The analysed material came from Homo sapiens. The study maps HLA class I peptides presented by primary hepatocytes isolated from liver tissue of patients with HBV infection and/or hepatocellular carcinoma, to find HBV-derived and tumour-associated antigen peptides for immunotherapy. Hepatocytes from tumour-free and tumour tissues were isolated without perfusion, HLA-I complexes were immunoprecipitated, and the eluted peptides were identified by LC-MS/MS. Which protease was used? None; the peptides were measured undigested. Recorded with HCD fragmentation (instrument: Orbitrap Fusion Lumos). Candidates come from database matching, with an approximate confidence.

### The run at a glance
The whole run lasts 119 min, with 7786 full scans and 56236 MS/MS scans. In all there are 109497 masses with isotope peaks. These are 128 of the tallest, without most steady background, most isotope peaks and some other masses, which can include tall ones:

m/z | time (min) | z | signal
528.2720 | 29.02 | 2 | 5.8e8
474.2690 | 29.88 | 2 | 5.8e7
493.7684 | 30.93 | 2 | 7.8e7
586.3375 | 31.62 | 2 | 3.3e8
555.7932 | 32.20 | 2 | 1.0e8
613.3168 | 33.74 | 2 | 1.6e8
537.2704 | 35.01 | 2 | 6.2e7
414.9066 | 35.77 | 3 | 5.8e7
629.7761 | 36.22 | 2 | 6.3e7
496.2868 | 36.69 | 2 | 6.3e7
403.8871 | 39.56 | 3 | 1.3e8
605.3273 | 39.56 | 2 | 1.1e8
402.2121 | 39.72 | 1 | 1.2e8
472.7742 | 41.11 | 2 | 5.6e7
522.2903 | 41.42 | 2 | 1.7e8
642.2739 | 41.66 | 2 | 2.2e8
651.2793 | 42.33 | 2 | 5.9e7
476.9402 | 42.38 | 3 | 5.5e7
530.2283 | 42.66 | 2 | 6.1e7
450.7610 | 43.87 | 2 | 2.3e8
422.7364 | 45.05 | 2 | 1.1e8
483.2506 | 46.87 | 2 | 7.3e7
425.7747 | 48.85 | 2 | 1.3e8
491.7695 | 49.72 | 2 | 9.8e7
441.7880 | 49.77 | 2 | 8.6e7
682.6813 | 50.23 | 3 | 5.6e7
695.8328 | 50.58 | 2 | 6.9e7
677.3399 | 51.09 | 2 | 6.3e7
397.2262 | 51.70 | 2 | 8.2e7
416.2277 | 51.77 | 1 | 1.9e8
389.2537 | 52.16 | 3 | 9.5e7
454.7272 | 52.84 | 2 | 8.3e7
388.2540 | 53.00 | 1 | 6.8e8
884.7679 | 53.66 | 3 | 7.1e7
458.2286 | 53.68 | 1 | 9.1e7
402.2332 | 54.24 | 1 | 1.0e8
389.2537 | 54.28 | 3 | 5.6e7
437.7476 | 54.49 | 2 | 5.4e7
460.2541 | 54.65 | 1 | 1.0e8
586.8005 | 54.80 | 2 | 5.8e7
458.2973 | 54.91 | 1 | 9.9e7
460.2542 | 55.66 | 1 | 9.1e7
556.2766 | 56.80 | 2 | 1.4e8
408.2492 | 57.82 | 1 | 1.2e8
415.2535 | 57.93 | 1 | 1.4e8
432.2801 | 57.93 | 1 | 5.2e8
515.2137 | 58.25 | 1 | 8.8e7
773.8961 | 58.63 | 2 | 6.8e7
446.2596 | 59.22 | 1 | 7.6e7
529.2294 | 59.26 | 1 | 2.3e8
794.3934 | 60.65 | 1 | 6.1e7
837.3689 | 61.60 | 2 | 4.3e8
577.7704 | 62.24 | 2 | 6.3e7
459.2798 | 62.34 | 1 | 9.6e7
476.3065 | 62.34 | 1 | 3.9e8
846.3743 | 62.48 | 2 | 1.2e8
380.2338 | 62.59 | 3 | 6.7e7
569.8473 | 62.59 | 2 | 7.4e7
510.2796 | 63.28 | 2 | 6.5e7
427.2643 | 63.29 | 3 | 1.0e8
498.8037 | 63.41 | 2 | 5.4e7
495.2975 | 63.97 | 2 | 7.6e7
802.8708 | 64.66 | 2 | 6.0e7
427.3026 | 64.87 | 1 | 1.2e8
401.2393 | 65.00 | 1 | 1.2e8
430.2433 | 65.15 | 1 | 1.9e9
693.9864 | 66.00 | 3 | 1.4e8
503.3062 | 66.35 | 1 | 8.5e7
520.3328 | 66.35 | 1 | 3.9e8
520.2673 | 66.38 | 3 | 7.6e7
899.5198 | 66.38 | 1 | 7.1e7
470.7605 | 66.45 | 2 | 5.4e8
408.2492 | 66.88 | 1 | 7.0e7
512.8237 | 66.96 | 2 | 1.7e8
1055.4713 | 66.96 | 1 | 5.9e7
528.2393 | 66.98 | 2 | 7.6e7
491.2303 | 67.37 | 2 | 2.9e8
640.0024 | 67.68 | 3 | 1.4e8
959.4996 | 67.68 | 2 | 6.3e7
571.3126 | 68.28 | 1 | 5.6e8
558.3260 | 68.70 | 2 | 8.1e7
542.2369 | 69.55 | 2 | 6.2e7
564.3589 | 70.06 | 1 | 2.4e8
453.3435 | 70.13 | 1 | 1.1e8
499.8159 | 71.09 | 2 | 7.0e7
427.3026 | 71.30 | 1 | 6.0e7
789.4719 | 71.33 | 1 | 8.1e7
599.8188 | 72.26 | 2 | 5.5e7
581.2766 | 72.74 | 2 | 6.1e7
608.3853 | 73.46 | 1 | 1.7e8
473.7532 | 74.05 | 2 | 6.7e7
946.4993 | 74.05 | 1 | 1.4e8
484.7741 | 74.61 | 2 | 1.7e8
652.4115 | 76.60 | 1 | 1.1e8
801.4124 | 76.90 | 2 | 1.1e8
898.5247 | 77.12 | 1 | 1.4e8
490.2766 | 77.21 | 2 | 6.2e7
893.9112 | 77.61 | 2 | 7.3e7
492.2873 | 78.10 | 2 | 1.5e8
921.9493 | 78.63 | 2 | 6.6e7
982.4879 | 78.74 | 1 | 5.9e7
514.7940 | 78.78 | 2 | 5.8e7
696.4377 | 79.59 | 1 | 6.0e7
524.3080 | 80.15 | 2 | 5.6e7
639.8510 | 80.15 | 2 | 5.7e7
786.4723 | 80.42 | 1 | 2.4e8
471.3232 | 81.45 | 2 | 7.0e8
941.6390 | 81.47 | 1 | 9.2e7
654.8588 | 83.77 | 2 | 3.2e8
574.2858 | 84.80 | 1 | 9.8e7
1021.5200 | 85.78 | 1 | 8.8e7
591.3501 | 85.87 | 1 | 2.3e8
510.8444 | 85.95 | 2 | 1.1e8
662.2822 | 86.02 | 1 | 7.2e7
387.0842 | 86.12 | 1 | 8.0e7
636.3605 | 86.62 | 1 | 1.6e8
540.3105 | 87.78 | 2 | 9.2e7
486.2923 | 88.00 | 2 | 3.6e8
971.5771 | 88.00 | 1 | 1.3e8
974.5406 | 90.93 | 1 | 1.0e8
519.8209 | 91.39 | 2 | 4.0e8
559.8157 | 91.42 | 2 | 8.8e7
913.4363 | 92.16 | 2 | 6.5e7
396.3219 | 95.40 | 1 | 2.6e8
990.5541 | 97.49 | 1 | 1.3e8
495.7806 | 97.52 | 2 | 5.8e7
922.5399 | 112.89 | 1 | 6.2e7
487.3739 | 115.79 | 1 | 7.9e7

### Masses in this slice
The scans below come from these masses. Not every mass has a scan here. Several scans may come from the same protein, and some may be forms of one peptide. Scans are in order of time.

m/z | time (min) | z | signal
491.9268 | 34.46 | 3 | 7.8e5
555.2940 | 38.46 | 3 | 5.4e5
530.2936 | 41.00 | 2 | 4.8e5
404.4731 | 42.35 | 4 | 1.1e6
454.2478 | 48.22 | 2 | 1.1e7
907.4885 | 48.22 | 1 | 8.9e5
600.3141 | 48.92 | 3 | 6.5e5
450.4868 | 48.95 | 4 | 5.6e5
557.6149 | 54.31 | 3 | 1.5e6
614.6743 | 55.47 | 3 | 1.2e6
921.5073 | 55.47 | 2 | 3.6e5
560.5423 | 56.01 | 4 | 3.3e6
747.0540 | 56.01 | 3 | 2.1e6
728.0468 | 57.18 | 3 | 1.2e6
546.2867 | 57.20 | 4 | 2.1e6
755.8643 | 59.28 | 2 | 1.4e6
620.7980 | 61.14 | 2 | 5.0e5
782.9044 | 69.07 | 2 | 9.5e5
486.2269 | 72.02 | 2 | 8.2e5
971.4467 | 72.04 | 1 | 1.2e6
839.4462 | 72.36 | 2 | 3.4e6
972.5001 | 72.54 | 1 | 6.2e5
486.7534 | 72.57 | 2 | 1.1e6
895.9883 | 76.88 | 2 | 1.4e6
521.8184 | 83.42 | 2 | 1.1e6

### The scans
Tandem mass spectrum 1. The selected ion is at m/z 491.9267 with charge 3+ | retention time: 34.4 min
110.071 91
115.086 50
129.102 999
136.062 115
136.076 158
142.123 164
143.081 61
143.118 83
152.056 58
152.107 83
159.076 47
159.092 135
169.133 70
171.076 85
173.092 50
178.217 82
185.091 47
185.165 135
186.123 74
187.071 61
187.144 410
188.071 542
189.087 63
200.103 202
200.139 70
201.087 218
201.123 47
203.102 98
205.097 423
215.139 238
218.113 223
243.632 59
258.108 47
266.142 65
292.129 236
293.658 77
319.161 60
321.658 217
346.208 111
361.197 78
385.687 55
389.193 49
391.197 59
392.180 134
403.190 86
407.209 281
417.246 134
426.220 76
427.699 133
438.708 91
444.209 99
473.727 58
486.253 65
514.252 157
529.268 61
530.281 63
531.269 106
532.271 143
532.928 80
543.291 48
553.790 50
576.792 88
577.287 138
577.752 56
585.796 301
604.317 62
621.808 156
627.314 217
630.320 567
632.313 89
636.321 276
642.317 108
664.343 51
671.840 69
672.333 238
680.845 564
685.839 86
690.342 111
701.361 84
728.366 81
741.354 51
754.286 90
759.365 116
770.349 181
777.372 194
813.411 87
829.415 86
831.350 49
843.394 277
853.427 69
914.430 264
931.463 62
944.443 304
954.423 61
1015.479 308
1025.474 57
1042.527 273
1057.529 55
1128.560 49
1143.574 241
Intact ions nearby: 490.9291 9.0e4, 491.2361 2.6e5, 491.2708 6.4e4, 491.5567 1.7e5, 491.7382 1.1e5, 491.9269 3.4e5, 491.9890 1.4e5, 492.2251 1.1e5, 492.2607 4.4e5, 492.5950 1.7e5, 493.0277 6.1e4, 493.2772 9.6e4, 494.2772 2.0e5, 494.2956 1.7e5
Assignment: LTGDRISAQDAKQA
Probability correct: 99%
Fragment ions:
218.113 y2
346.208 y3
417.246 y4
532.271 y5
630.320 y12^2+
680.845 y13^2+
215.139 b2
543.291 b5
1057.529 b10
529.268 b10^2+
1128.560 b11
200.103 y2-H2O
201.087 y2-NH3
642.317 y6-H2O
621.808 y12-NH3^2+
671.840 y13-H2O^2+
672.333 y13-NH3^2+
187.144 a2
486.253 precursor-NH3^3+

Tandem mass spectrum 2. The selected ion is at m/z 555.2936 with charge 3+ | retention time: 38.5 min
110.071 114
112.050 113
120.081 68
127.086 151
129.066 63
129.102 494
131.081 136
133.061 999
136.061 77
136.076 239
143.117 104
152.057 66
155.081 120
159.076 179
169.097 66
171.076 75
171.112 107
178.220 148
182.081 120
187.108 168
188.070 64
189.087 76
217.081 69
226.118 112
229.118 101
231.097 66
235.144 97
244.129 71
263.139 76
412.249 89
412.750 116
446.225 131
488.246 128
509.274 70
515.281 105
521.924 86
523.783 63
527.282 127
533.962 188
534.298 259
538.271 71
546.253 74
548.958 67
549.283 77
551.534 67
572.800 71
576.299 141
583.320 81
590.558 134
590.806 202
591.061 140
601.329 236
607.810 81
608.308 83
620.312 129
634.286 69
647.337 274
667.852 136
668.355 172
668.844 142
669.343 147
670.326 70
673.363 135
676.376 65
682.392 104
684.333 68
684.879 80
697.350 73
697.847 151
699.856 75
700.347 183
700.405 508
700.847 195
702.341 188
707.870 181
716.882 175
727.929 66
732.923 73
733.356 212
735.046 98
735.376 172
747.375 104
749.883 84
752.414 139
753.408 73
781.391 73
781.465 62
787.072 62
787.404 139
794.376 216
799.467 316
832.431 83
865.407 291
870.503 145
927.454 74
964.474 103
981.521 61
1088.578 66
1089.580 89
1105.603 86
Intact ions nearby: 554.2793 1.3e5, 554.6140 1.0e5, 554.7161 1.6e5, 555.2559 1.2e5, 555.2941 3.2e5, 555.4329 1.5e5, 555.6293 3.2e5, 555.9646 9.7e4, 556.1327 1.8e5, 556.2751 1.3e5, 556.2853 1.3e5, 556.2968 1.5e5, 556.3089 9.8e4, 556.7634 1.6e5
Assignment: ASNSKIVVAM(ox)AKESVN
Probability correct: 99%
Fragment ions:
133.061 y1
576.299 y5
647.337 y6
794.376 y7
865.407 y8
964.474 y9
753.408 y14^2+
159.076 b2
488.246 b5
601.329 b6
700.405 b7
799.467 b8
870.503 b9
509.274 b10^2+
1088.578 b11
673.363 b13^2+
716.882 b14^2+
583.320 b6-H2O
682.392 b7-H2O
781.465 b8-H2O
707.870 b14-H2O^2+
131.081 a2
533.962 precursor-CH4SO^3+
534.298 precursor-CH4SO^3+ iso1
1089.580 b11 iso1

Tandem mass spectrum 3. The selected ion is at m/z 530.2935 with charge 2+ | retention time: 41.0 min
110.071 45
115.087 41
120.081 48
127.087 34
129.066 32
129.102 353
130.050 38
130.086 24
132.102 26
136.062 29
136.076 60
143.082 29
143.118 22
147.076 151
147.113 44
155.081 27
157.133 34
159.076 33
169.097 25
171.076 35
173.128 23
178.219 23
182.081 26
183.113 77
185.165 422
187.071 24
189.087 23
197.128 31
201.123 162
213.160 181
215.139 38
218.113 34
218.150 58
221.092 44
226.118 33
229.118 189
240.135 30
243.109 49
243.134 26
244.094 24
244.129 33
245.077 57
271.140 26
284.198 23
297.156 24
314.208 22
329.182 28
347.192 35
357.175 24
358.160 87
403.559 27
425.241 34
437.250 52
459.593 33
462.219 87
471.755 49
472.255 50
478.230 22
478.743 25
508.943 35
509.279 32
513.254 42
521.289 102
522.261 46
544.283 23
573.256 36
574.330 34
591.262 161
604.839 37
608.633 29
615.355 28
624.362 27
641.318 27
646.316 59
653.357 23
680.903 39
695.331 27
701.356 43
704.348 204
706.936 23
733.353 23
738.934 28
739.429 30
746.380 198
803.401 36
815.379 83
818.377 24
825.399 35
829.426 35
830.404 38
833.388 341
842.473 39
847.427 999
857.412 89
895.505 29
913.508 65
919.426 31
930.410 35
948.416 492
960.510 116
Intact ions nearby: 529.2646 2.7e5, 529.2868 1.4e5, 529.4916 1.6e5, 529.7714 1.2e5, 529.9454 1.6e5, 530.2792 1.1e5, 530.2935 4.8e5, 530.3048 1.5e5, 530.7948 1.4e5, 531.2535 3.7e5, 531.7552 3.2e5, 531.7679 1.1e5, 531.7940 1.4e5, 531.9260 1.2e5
Assignment: VLTGDRISAQ
Probability correct: 99%
Fragment ions:
147.076 y1
218.113 y2
574.330 y5
746.380 y7
847.427 y8
960.510 y9
213.160 b2
314.208 b3
842.473 b8
913.508 b9
129.066 y1-H2O
130.050 y1-NH3
830.404 y8-NH3
471.755 y9-H2O^2+
895.505 b9-H2O
185.165 a2
521.289 precursor-H2O^2+
472.255 int DRIS
Probably mixed in: LDELEDEAK (2+), giving y1 147.113, y2 218.150, b2 229.118, y3 347.192, b3 358.160, y4 462.219, y5 591.262, y6 704.348, y7 833.388, y8 948.416

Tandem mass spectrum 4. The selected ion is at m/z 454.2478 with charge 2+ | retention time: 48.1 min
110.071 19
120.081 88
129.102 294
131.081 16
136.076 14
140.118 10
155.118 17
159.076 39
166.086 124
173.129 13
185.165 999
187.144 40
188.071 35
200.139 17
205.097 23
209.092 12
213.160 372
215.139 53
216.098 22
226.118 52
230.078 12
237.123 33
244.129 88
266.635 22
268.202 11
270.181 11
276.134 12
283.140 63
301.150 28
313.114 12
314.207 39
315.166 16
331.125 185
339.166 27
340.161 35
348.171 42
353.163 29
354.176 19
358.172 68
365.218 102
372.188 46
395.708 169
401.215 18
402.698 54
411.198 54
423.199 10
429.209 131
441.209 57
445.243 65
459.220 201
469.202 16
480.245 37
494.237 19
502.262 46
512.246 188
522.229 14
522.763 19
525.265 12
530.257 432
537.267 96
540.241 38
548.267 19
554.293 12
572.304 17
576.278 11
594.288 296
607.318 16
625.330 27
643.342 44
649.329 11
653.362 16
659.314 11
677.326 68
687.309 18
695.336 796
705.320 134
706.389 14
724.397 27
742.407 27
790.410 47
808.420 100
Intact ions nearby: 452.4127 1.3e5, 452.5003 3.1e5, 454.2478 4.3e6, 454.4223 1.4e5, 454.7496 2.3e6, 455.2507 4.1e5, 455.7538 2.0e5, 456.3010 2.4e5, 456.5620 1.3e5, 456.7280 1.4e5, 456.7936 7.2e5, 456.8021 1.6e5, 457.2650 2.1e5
Assignment: VLTGGDKAF
Probability correct: 99%
Fragment ions:
166.086 y1
237.123 y2
365.218 y3
480.245 y4
537.267 y5
594.288 y6
695.336 y7
348.171 y7^2+
808.420 y8
213.160 b2
314.207 b3
742.407 b8
576.278 y6-H2O
677.326 y7-H2O
339.166 y7-H2O^2+
790.410 y8-H2O
395.708 y8-H2O^2+
525.265 b6-H2O
653.362 b7-H2O
724.397 b8-H2O
185.165 a2
445.243 precursor-H2O^2+
131.081 int TG-CO
159.076 int TG
187.144 int LT-CO
200.139 int KA
215.139 int LT
216.098 int TGG
230.078 int GGD
244.129 int DK
301.150 int GDK
315.166 int DKA
331.125 int TGGD
358.172 int GGDK
372.188 int GDKA
120.081 F immonium

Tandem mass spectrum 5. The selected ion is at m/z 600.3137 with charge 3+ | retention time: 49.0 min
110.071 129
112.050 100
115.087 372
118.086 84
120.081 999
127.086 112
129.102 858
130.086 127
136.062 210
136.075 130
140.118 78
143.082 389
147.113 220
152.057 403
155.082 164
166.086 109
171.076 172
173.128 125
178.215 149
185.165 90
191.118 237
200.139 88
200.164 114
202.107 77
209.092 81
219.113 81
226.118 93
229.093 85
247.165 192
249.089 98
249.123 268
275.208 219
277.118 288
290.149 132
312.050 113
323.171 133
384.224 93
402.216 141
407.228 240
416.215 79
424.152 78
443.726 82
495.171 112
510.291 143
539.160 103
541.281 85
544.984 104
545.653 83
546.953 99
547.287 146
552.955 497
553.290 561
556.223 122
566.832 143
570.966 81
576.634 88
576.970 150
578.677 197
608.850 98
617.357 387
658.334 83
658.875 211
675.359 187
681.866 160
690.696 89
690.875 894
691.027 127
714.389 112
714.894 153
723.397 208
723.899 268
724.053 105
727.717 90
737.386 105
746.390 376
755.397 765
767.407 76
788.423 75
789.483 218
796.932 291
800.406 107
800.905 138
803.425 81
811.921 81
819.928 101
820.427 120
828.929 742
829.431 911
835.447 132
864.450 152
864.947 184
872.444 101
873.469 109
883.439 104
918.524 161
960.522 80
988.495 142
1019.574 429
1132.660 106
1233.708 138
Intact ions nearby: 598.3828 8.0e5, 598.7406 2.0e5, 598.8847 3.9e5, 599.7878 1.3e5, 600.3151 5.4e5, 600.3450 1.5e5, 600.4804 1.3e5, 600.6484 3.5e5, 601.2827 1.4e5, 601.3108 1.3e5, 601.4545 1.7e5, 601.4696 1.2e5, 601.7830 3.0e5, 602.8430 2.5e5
Assignment: AAFEM(ox)TLTEGSKLEKK
Probability correct: 99%
Fragment ions:
147.113 y1
275.208 y2
789.483 y7
918.524 y8
1019.574 y9
510.291 y9^2+
1132.660 y10
566.832 y10^2+
1233.708 y11
617.357 y11^2+
690.875 y12^2+
755.397 y13^2+
828.929 y14^2+
552.955 y14^3+
864.450 y15^2+
576.634 y15^3+
143.082 b2
290.149 b3
129.102 y1-H2O
130.086 y1-NH3
658.875 y12-CH4SO^2+
681.866 y12-H2O^2+
723.397 y13-CH4SO^2+
746.390 y13-H2O^2+
796.932 y14-CH4SO^2+
819.928 y14-H2O^2+
115.087 a2
424.152 int FEM(ox)
120.081 F immonium
553.290 y14^3+ iso1
576.970 y15^3+ iso1
723.899 y13-CH4SO^2+ iso1
820.427 y14-H2O^2+ iso1
829.431 y14^2+ iso1
864.947 y15^2+ iso1

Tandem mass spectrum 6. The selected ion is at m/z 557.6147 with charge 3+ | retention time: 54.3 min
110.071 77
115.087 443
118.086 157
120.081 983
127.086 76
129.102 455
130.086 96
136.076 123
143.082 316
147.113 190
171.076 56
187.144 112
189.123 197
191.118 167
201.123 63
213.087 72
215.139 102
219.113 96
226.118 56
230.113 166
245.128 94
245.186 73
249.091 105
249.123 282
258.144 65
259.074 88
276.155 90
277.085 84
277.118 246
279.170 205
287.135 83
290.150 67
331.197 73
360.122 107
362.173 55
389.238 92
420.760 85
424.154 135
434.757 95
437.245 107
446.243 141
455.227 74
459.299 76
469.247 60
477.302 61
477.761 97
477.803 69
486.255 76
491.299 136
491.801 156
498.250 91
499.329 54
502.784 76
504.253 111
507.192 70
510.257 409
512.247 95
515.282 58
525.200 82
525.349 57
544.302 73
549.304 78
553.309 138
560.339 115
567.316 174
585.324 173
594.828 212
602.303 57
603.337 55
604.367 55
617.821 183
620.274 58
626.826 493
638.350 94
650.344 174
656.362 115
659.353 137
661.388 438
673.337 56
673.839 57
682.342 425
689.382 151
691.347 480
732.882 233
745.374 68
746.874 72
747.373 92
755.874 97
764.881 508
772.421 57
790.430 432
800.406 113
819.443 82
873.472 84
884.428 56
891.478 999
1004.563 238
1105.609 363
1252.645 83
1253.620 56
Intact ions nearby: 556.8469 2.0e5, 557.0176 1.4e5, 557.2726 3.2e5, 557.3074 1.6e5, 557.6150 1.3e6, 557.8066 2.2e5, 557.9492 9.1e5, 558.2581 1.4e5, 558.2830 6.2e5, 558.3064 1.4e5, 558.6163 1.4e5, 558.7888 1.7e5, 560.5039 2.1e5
Against scan 5, the neutral mass is about 128.10 Da lighter. Shared peaks include that scan's b2, b3 and y1. Moved by the same mass, divided by the ion's charge: scan 5's y7 to 661.388 (y6 here), y8 to 790.430 (y7 here), y9 to 891.478 (y8 here), y9^2+ to 446.243 (y8^2+ here), y10 to 1004.563 (y9 here).
Assignment: AAFEM(ox)TLTEGSKLEK
Probability correct: 99%
Fragment ions:
147.113 y1
276.155 y2
389.238 y3
604.367 y5
661.388 y6
331.197 y6^2+
790.430 y7
891.478 y8
446.243 y8^2+
1004.563 y9
502.784 y9^2+
1105.609 y10
553.309 y10^2+
1252.645 y11
626.826 y11^2+
691.347 y12^2+
764.881 y13^2+
510.257 y13^3+
800.406 y14^2+
143.082 b2
290.150 b3
129.102 y1-H2O
130.086 y1-NH3
258.144 y2-H2O
499.329 y4-H2O
772.421 y7-H2O
873.472 y8-H2O
544.302 y10-H2O^2+
594.828 y11-CH4SO^2+
617.821 y11-H2O^2+
659.353 y12-CH4SO^2+
682.342 y12-H2O^2+
732.882 y13-CH4SO^2+
755.874 y13-H2O^2+
115.087 a2
187.144 int TL-CO
191.118 int AF-CO
215.139 int TL
219.113 int AF
249.091 int M(ox)T
249.123 int FE-CO
259.074 int EM(ox)-H2O
277.085 int EM(ox)
277.118 int FE
362.173 int M(ox)TL
424.154 int FEM(ox)
525.200 int FEM(ox)T
120.081 F immonium

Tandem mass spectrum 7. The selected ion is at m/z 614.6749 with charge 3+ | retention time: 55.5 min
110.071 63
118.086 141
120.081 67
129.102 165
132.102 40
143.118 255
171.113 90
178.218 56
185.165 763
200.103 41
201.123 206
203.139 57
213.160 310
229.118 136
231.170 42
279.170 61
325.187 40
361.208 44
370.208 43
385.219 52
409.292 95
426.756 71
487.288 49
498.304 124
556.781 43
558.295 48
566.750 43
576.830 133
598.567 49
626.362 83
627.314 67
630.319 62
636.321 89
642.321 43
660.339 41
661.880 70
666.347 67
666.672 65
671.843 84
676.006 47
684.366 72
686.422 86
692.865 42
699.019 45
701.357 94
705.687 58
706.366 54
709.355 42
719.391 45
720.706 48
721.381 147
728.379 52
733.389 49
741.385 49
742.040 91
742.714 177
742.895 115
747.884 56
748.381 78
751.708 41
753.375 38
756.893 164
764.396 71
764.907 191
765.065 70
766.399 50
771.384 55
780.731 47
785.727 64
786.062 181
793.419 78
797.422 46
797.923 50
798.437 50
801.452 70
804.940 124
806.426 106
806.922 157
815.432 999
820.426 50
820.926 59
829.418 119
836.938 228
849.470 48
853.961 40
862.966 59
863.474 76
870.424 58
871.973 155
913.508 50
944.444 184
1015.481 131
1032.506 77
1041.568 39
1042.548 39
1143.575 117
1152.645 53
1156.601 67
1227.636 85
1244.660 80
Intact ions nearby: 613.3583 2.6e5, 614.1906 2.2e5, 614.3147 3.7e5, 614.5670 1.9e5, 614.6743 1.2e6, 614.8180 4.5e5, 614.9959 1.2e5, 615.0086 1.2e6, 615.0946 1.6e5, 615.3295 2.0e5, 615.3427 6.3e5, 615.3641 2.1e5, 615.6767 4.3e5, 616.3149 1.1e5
Assignment: VLTGDRISAQDAKQAGLV
Probability correct: 99%
Fragment ions:
118.086 y1
231.170 y2
487.288 y5
686.422 y7
801.452 y8
764.907 y15^2+
815.432 y16^2+
871.973 y17^2+
213.160 b2
913.508 b9
1041.568 b10
1156.601 b11
1227.636 b12
806.426 b16^2+
862.966 b17^2+
806.922 y16-NH3^2+
733.389 b14-H2O^2+
797.422 b16-H2O^2+
853.961 b17-H2O^2+
185.165 a2
370.208 int QAGL
385.219 int DRI
797.923 b16-H2O^2+ iso1
863.474 b17^2+ iso1

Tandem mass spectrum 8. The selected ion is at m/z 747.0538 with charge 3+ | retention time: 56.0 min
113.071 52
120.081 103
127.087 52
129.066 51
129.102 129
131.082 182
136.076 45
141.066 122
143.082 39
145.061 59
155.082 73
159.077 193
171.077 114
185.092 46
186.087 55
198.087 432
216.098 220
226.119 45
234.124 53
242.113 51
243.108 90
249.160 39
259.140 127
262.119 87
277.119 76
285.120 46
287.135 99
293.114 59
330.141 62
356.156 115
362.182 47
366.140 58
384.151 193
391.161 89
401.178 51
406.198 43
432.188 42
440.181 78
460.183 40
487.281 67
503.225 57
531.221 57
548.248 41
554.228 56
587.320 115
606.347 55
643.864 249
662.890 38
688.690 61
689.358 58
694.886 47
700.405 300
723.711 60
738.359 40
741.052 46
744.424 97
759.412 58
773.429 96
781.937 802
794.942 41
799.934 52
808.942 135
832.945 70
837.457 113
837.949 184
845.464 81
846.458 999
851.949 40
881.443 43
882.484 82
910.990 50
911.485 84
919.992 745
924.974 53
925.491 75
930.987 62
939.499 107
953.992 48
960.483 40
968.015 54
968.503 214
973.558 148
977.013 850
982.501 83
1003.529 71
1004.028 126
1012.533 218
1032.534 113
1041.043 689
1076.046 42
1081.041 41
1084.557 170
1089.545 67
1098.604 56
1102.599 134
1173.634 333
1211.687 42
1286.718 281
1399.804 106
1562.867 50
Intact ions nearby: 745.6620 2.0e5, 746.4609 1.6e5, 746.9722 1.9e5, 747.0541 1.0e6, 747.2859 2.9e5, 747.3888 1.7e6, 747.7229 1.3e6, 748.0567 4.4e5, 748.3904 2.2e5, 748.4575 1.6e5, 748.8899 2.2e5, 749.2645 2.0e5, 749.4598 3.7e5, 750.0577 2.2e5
Assignment: ASGANFEYIIAEKRGKNNTVG
Probability correct: 99%
Fragment ions:
689.358 y7
845.464 y8
973.558 y9
487.281 y9^2+
1102.599 y10
1173.634 y11
587.320 y11^2+
1286.718 y12
643.864 y12^2+
1399.804 y13
700.405 y13^2+
1562.867 y14
781.937 y14^2+
846.458 y15^2+
919.992 y16^2+
977.013 y17^2+
1012.533 y18^2+
1041.043 y19^2+
1084.557 y20^2+
159.077 b2
216.098 b3
287.135 b4
401.178 b5
548.248 b6
925.491 b17^2+
982.501 b18^2+
773.429 y14-NH3^2+
837.457 y15-H2O^2+
837.949 y15-NH3^2+
910.990 y16-H2O^2+
911.485 y16-NH3^2+
968.015 y17-H2O^2+
968.503 y17-NH3^2+
1003.529 y18-H2O^2+
1004.028 y18-NH3^2+
1032.534 y19-NH3^2+
1076.046 y20-NH3^2+
141.066 b2-H2O
198.087 b3-H2O
384.151 b5-NH3
531.221 b6-NH3
131.082 a2
259.140 a4
741.052 precursor-H2O^3+
129.066 int GA
145.061 int SG
186.087 int AN
234.124 int NF-CO
243.108 int GAN
262.119 int NF
277.119 int FE
293.114 int EY
330.141 int NNT
391.161 int NFE
406.198 int EYI
440.181 int FEY
554.228 int NFEY
120.081 F immonium
136.076 Y immonium

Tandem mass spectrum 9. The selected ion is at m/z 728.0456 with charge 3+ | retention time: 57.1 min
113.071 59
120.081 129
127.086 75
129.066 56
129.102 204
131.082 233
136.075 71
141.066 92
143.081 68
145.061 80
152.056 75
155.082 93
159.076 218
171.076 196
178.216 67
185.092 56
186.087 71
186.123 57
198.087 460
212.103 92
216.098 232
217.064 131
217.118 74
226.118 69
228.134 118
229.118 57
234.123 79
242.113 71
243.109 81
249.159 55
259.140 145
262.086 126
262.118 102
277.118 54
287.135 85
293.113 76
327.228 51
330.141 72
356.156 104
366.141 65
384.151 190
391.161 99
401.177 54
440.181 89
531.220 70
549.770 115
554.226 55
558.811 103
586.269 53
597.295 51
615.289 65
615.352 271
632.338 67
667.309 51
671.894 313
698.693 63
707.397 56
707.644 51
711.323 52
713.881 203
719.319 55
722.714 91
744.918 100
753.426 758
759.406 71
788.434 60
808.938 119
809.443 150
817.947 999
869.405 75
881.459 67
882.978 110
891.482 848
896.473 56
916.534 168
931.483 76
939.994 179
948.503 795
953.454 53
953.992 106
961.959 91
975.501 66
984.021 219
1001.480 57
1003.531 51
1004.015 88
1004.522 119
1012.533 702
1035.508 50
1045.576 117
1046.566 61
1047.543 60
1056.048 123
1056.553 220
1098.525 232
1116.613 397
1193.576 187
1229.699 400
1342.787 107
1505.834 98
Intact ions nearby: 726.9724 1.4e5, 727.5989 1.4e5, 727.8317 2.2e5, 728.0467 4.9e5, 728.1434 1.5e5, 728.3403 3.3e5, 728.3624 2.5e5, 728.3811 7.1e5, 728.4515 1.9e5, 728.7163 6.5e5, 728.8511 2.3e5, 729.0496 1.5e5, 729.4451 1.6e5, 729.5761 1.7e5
Against scan 8, this peptide measures about 57.02 Da lighter. Recurring here: scan 8's b2, b3, b4 and b5. Moved by the same mass: that scan's y7 to 632.338 (y6 here), y8 to 788.434 (y7 here), y9 to 916.534 (y8 here), y10 to 1045.576 (y9 here), y11 to 1116.613 (y10 here).
Assignment: ASGANFEYIIAEKRGKNNTV
Probability correct: 99%
Fragment ions:
632.338 y6
788.434 y7
916.534 y8
1045.576 y9
1116.613 y10
558.811 y10^2+
1229.699 y11
615.352 y11^2+
1342.787 y12
671.894 y12^2+
1505.834 y13
753.426 y13^2+
817.947 y14^2+
891.482 y15^2+
948.503 y16^2+
984.021 y17^2+
1012.533 y18^2+
1056.048 y19^2+
159.076 b2
216.098 b3
287.135 b4
401.177 b5
744.918 y13-NH3^2+
808.938 y14-H2O^2+
939.994 y16-NH3^2+
975.501 y17-NH3^2+
1003.531 y18-H2O^2+
1004.015 y18-NH3^2+
1047.543 y19-NH3^2+
141.066 b2-H2O
198.087 b3-H2O
384.151 b5-NH3
531.220 b6-NH3
131.082 a2
259.140 a4
129.066 int GA
145.061 int SG
186.087 int AN
186.123 int GK
234.123 int NF-CO
243.109 int GAN
262.118 int NF
277.118 int FE
293.113 int EY
330.141 int NNT
391.161 int NFE
440.181 int FEY
554.226 int NFEY
120.081 F immonium
136.075 Y immonium
809.443 y14-H2O^2+ iso1
1004.522 y18-NH3^2+ iso1
1056.553 y19^2+ iso1

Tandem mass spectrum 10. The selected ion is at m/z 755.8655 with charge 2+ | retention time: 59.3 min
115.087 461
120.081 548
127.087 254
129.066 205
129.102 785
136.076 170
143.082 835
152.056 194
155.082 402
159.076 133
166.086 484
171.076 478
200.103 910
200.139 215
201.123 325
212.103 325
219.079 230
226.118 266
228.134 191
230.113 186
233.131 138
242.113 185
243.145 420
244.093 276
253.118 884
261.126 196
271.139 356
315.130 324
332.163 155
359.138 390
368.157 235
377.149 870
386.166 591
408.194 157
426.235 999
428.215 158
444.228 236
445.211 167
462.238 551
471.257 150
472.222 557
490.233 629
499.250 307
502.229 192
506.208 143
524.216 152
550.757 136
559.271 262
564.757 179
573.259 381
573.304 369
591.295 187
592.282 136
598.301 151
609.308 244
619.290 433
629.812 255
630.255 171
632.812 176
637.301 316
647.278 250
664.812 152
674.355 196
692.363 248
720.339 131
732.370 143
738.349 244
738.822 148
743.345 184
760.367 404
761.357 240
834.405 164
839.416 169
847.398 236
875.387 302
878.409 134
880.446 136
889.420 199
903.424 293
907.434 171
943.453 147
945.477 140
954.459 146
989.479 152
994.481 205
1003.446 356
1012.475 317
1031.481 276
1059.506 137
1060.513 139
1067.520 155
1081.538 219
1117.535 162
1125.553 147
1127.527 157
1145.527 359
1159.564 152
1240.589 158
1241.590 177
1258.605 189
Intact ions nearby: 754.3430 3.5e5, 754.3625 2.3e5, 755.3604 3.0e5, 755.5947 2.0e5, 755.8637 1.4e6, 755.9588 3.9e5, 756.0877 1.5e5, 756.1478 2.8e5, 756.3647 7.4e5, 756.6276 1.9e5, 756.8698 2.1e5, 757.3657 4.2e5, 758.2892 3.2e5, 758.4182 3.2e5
Assignment: AAGADIKEM(ox)QNLSF
Probability correct: 99%
Fragment ions:
166.086 y1
253.118 y2
1012.475 y8
1125.553 y9
1240.589 y10
720.339 y13^2+
143.082 b2
200.103 b3
271.139 b4
386.166 b5
499.250 b6
903.424 b9
1031.481 b10
1145.527 b11
573.259 b11^2+
1258.605 b12
629.812 b12^2+
462.238 y4-H2O
368.157 b5-H2O
1127.527 b11-H2O
564.757 b11-NH3^2+
1241.590 b12-NH3
664.812 b13-NH3^2+
115.087 a2
243.145 a4
471.257 a6
1117.535 a11
244.093 int GAD
315.130 int AGAD
120.081 F immonium

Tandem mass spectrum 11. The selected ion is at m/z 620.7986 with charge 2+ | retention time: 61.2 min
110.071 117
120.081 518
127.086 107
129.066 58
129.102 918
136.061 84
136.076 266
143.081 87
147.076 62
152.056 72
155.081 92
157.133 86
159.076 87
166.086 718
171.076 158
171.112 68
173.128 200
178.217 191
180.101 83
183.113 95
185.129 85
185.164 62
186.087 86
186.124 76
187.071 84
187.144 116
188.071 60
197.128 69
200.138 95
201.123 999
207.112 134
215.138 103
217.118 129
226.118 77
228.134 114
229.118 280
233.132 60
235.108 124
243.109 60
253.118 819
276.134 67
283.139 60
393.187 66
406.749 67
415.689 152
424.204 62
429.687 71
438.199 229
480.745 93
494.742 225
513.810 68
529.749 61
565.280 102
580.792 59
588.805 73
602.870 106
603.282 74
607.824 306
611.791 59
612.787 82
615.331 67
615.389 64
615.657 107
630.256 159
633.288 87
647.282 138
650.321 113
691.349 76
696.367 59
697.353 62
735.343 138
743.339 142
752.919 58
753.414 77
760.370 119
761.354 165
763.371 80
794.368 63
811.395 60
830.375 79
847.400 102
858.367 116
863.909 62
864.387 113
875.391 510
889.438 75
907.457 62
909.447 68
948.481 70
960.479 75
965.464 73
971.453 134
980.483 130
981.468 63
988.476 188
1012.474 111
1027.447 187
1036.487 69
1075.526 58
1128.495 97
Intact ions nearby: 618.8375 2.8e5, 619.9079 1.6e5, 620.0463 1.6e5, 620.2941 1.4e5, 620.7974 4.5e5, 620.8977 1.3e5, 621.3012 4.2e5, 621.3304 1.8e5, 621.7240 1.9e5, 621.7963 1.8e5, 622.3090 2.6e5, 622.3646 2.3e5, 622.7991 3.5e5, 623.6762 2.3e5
Against scan 10, the neutral mass is about 270.13 Da lighter. Shared peaks include scan 10's y1, y2 and y8. Shifted by that mass, divided by the ion's charge: scan 10's b6 to 229.118 (b2 here), b9 to 633.288 (b5 here), b10 to 761.354 (b6 here), b11 to 875.391 (b7 here), b11^2+ to 438.199 (b7^2+ here).
Assignment: DIKEM(ox)QNLSF
Probability correct: 99%
Fragment ions:
166.086 y1
253.118 y2
1012.474 y8
229.118 b2
633.288 b5
761.354 b6
875.391 b7
438.199 b7^2+
988.476 b8
494.742 b8^2+
235.108 y2-H2O
948.481 y8-CH4SO
697.353 b6-CH4SO
743.339 b6-H2O
811.395 b7-CH4SO
858.367 b7-NH3
429.687 b7-NH3^2+
971.453 b8-NH3
529.749 b9-NH3^2+
201.123 a2
847.400 a7
960.479 a8
611.791 precursor-H2O^2+
120.081 F immonium

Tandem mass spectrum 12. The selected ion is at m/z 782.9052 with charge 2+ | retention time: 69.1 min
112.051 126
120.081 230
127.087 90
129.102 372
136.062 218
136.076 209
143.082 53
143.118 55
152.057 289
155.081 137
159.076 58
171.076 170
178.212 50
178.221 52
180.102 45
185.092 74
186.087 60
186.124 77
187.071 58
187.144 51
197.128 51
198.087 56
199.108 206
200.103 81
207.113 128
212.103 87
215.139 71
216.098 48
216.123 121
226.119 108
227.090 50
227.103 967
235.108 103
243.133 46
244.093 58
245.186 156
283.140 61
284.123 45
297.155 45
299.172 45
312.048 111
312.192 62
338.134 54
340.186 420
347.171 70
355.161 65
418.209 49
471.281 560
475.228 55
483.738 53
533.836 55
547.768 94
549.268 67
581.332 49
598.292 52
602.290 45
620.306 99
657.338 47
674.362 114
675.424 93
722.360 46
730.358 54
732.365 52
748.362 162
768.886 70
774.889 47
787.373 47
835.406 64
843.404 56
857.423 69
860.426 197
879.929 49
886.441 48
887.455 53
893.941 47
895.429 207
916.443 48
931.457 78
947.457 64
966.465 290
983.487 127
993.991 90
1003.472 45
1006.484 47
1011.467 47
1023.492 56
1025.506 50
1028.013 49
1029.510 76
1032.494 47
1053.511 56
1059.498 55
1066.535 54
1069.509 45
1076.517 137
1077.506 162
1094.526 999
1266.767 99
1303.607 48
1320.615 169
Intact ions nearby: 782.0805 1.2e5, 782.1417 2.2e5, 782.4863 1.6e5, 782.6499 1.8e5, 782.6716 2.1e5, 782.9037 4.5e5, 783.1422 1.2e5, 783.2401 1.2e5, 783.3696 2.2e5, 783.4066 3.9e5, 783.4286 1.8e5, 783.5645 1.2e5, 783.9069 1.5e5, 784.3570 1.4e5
Assignment: YAGEKAQFAQPEIL
Probability correct: 99%
Fragment ions:
245.186 y2
471.281 y4
235.108 b2
549.268 b5
620.306 b6
748.362 b7
895.429 b8
966.465 b9
483.738 b9^2+
1094.526 b10
547.768 b10^2+
1320.615 b12
581.332 y5-H2O
657.338 y12-NH3^2+
602.290 b6-H2O
730.358 b7-H2O
475.228 b9-NH3^2+
1076.517 b10-H2O
1077.506 b10-NH3
1303.607 b12-NH3
207.113 a2
1066.535 a10
297.155 int AQP
340.186 int PEI
347.171 int AQF
355.161 int QPE
418.209 int AQFA
120.081 F immonium
136.076 Y immonium

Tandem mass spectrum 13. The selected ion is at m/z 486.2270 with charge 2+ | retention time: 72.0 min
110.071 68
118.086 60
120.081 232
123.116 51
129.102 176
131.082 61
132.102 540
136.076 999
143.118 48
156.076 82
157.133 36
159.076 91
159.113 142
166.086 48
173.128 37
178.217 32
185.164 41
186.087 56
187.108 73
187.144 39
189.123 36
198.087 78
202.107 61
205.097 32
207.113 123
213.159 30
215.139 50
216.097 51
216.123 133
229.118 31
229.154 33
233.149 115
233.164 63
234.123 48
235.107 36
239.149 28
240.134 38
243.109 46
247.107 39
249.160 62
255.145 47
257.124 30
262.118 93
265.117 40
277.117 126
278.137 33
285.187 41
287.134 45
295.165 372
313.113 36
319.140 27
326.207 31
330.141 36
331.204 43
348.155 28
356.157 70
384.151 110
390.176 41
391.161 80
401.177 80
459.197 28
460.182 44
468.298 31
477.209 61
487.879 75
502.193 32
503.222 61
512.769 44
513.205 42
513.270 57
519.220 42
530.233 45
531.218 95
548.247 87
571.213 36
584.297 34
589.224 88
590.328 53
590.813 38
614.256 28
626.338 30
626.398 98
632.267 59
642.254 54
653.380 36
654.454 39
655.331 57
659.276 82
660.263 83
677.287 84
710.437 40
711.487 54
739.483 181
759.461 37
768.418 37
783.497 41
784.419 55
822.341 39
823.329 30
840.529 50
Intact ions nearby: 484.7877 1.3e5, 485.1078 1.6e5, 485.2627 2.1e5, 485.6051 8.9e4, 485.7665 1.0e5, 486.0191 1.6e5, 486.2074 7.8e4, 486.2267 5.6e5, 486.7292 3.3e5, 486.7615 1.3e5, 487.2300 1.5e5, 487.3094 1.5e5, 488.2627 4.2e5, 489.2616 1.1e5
Compared with scan 9, the neutral mass is about 1210.68 Da lighter. Recurring here: that scan's b2, b3, b4 and b5. Moved by the same mass: scan 9's y13 to 295.165 (y2 here).
Assignment: ASGANFEYI
Probability correct: 99%
Fragment ions:
132.102 y1
295.165 y2
159.076 b2
216.097 b3
287.134 b4
401.177 b5
548.247 b6
677.287 b7
198.087 b3-H2O
384.151 b5-NH3
530.233 b6-H2O
531.218 b6-NH3
659.276 b7-H2O
660.263 b7-NH3
822.341 b8-H2O
823.329 b8-NH3
131.082 a2
186.087 int AN
234.123 int NF-CO
243.109 int GAN
262.118 int NF
277.117 int FE
330.141 int SGAN
390.176 int GANF
391.161 int NFE
120.081 F immonium
136.076 Y immonium

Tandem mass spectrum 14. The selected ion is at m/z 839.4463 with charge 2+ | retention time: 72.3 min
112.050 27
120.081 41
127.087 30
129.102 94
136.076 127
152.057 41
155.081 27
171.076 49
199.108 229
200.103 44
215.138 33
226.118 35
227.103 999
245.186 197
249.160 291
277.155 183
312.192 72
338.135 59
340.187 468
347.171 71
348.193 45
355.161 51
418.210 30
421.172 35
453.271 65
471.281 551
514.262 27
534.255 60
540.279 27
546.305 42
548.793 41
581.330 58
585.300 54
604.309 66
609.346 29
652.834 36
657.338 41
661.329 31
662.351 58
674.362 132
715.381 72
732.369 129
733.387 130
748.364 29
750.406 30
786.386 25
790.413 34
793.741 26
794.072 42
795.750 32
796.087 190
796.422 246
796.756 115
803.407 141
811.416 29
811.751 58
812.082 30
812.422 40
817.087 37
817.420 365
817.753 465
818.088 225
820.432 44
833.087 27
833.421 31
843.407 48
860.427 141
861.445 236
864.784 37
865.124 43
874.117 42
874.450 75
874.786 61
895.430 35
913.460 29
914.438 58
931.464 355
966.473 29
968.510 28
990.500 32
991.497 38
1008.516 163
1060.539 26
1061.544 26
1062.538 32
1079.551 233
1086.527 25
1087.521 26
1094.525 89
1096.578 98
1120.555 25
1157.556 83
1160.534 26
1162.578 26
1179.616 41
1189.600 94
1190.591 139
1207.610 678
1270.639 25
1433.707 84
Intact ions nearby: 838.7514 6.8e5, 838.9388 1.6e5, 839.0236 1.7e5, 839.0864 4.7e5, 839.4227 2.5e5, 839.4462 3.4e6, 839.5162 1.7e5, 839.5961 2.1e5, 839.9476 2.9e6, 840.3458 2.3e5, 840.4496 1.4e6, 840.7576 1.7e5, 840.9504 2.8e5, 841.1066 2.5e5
Relative to scan 12, the neutral mass is about 113.08 Da heavier. Shared peaks include that scan's y2 and y4. Moved by the same mass: that scan's b2 to 348.193 (b3 here), b5 to 662.351 (b6 here), b6 to 733.387 (b7 here), b7 to 861.445 (b8 here), b8 to 1008.516 (b9 here).
Assignment: IYAGEKAQFAQPEIL
Probability correct: 99%
Fragment ions:
245.186 y2
471.281 y4
277.155 b2
348.193 b3
534.255 b5
662.351 b6
733.387 b7
861.445 b8
1008.516 b9
1079.551 b10
540.279 b10^2+
1207.610 b11
604.309 b11^2+
652.834 b12^2+
1433.707 b13
453.271 y4-H2O
581.330 y5-H2O
657.338 y12-NH3^2+
715.381 b7-H2O
990.500 b9-H2O
991.497 b9-NH3
1061.544 b10-H2O
1189.600 b11-H2O
1190.591 b11-NH3
249.160 a2
1179.616 a11
340.187 int PEI
347.171 int AQF
355.161 int QPE
418.210 int AQFA
421.172 int YAGE
120.081 F immonium
136.076 Y immonium
1062.538 b10-H2O iso1

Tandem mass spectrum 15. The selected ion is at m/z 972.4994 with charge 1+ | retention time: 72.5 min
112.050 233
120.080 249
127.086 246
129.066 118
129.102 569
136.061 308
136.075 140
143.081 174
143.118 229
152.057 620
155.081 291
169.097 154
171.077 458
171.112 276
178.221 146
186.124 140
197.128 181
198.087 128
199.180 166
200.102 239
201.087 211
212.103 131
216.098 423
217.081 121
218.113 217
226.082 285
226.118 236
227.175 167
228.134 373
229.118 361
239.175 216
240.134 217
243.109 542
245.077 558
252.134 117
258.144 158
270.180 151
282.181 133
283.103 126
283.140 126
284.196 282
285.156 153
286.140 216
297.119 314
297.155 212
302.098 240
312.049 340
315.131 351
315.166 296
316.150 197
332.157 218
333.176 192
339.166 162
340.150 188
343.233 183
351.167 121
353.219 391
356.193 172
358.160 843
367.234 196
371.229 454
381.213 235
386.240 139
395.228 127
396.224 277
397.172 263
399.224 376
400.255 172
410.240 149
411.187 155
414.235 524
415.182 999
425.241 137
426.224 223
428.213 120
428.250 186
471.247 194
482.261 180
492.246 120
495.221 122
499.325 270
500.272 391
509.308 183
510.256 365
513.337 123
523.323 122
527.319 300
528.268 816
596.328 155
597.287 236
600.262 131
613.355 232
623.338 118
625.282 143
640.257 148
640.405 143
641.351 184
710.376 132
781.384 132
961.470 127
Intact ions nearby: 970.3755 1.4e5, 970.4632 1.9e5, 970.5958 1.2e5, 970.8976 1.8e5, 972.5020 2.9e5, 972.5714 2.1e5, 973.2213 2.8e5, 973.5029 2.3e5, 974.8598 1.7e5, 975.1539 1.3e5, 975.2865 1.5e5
Assignment: GLIDELNQA
Probability correct: 90%
Fragment ions:
218.113 y2
332.157 y3
171.112 b2
284.196 b3
399.224 b4
528.268 b5
641.351 b6
200.102 y2-H2O
428.213 y4-NH3
381.213 b4-H2O
510.256 b5-H2O
623.338 b6-H2O
143.118 a2
371.229 a4
500.272 a5
613.355 a6

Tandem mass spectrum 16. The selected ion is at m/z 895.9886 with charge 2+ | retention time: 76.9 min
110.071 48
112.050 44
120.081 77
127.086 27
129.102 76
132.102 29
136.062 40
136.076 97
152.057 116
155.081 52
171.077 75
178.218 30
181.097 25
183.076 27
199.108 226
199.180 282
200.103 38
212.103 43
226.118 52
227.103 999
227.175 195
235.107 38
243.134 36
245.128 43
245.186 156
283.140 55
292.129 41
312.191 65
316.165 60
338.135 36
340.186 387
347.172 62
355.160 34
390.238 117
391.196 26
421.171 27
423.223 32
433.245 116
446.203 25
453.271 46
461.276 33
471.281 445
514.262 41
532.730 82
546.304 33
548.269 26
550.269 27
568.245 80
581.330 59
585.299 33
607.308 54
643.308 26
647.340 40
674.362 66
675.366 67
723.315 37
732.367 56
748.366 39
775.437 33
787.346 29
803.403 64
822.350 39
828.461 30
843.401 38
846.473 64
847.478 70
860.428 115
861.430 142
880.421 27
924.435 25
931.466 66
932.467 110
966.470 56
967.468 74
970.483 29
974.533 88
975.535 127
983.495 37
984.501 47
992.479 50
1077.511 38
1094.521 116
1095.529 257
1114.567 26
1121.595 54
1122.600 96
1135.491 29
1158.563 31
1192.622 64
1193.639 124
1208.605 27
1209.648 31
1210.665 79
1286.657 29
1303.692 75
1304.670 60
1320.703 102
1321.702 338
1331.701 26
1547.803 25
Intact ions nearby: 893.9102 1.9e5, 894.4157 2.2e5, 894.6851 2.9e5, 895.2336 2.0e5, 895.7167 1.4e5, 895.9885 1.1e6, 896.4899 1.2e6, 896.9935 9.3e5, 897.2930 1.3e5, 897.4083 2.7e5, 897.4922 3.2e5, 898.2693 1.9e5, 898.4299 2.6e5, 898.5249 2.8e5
Against scan 14, the neutral mass is about 113.08 Da heavier. The peaks in common include that scan's y2 and y4. Shifted by that mass: that scan's b2 to 390.238 (b3 here), b3 to 461.276 (b4 here), b5 to 647.340 (b6 here), b6 to 775.437 (b7 here), b7 to 846.473 (b8 here).
Assignment: IIYAGEKAQFAQPEIL
Probability correct: 99%
Fragment ions:
132.102 y1
245.186 y2
471.281 y4
227.175 b2
390.238 b3
461.276 b4
647.340 b6
775.437 b7
846.473 b8
974.533 b9
1121.595 b10
1320.703 b12
453.271 y4-H2O
581.330 y5-H2O
828.461 b8-H2O
199.180 a2
292.129 int YAG
340.186 int PEI
347.172 int AQF
355.160 int QPE
421.171 int YAGE
120.081 F immonium
136.076 Y immonium

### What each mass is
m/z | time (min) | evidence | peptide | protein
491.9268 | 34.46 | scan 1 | LTGDRISAQDAKQA | ECHS1
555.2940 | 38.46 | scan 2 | ASNSKIVVAM(ox)AKESVN | ECHS1
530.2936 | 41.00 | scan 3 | VLTGDRISAQ | ECHS1
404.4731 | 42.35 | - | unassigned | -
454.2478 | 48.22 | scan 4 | VLTGGDKAF | ECHS1
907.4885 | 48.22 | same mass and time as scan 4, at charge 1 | VLTGGDKAF | ECHS1
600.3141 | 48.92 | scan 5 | AAFEM(ox)TLTEGSKLEKK | ECHS1
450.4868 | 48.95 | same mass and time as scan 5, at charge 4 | AAFEM(ox)TLTEGSKLEKK | ECHS1
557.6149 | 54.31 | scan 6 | AAFEM(ox)TLTEGSKLEK | ECHS1
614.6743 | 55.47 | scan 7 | VLTGDRISAQDAKQAGLV | ECHS1
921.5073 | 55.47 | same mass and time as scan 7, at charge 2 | VLTGDRISAQDAKQAGLV | ECHS1
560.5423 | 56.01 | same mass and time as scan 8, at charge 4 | ASGANFEYIIAEKRGKNNTVG | ECHS1
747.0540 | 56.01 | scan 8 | ASGANFEYIIAEKRGKNNTVG | ECHS1
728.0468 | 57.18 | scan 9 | ASGANFEYIIAEKRGKNNTV | ECHS1
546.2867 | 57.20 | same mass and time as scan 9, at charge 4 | ASGANFEYIIAEKRGKNNTV | ECHS1
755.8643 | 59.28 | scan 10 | AAGADIKEM(ox)QNLSF | ECHS1
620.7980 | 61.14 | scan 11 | DIKEM(ox)QNLSF | ECHS1
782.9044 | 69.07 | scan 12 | YAGEKAQFAQPEIL | ECHS1
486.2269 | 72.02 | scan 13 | ASGANFEYI | ECHS1
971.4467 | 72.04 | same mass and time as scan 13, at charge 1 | ASGANFEYI | ECHS1
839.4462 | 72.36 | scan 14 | IYAGEKAQFAQPEIL | ECHS1
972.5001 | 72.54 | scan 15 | GLIDELNQA | ECHS1
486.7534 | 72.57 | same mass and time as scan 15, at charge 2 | GLIDELNQA | ECHS1
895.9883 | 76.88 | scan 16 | IIYAGEKAQFAQPEIL | ECHS1
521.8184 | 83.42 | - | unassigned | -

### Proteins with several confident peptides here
- Scans 1, 2, 3, 4, 5, 6, 7, 8, 9, 10, 11, 12, 13, 14, 15 and 16: 16 peptides of Enoyl-CoA hydratase, mitochondrial (ECHS1, P30084). These scans cover residues 28-48, 64-72, 86-108, 151-166, 192-209 and 230-261 of its 290 residues.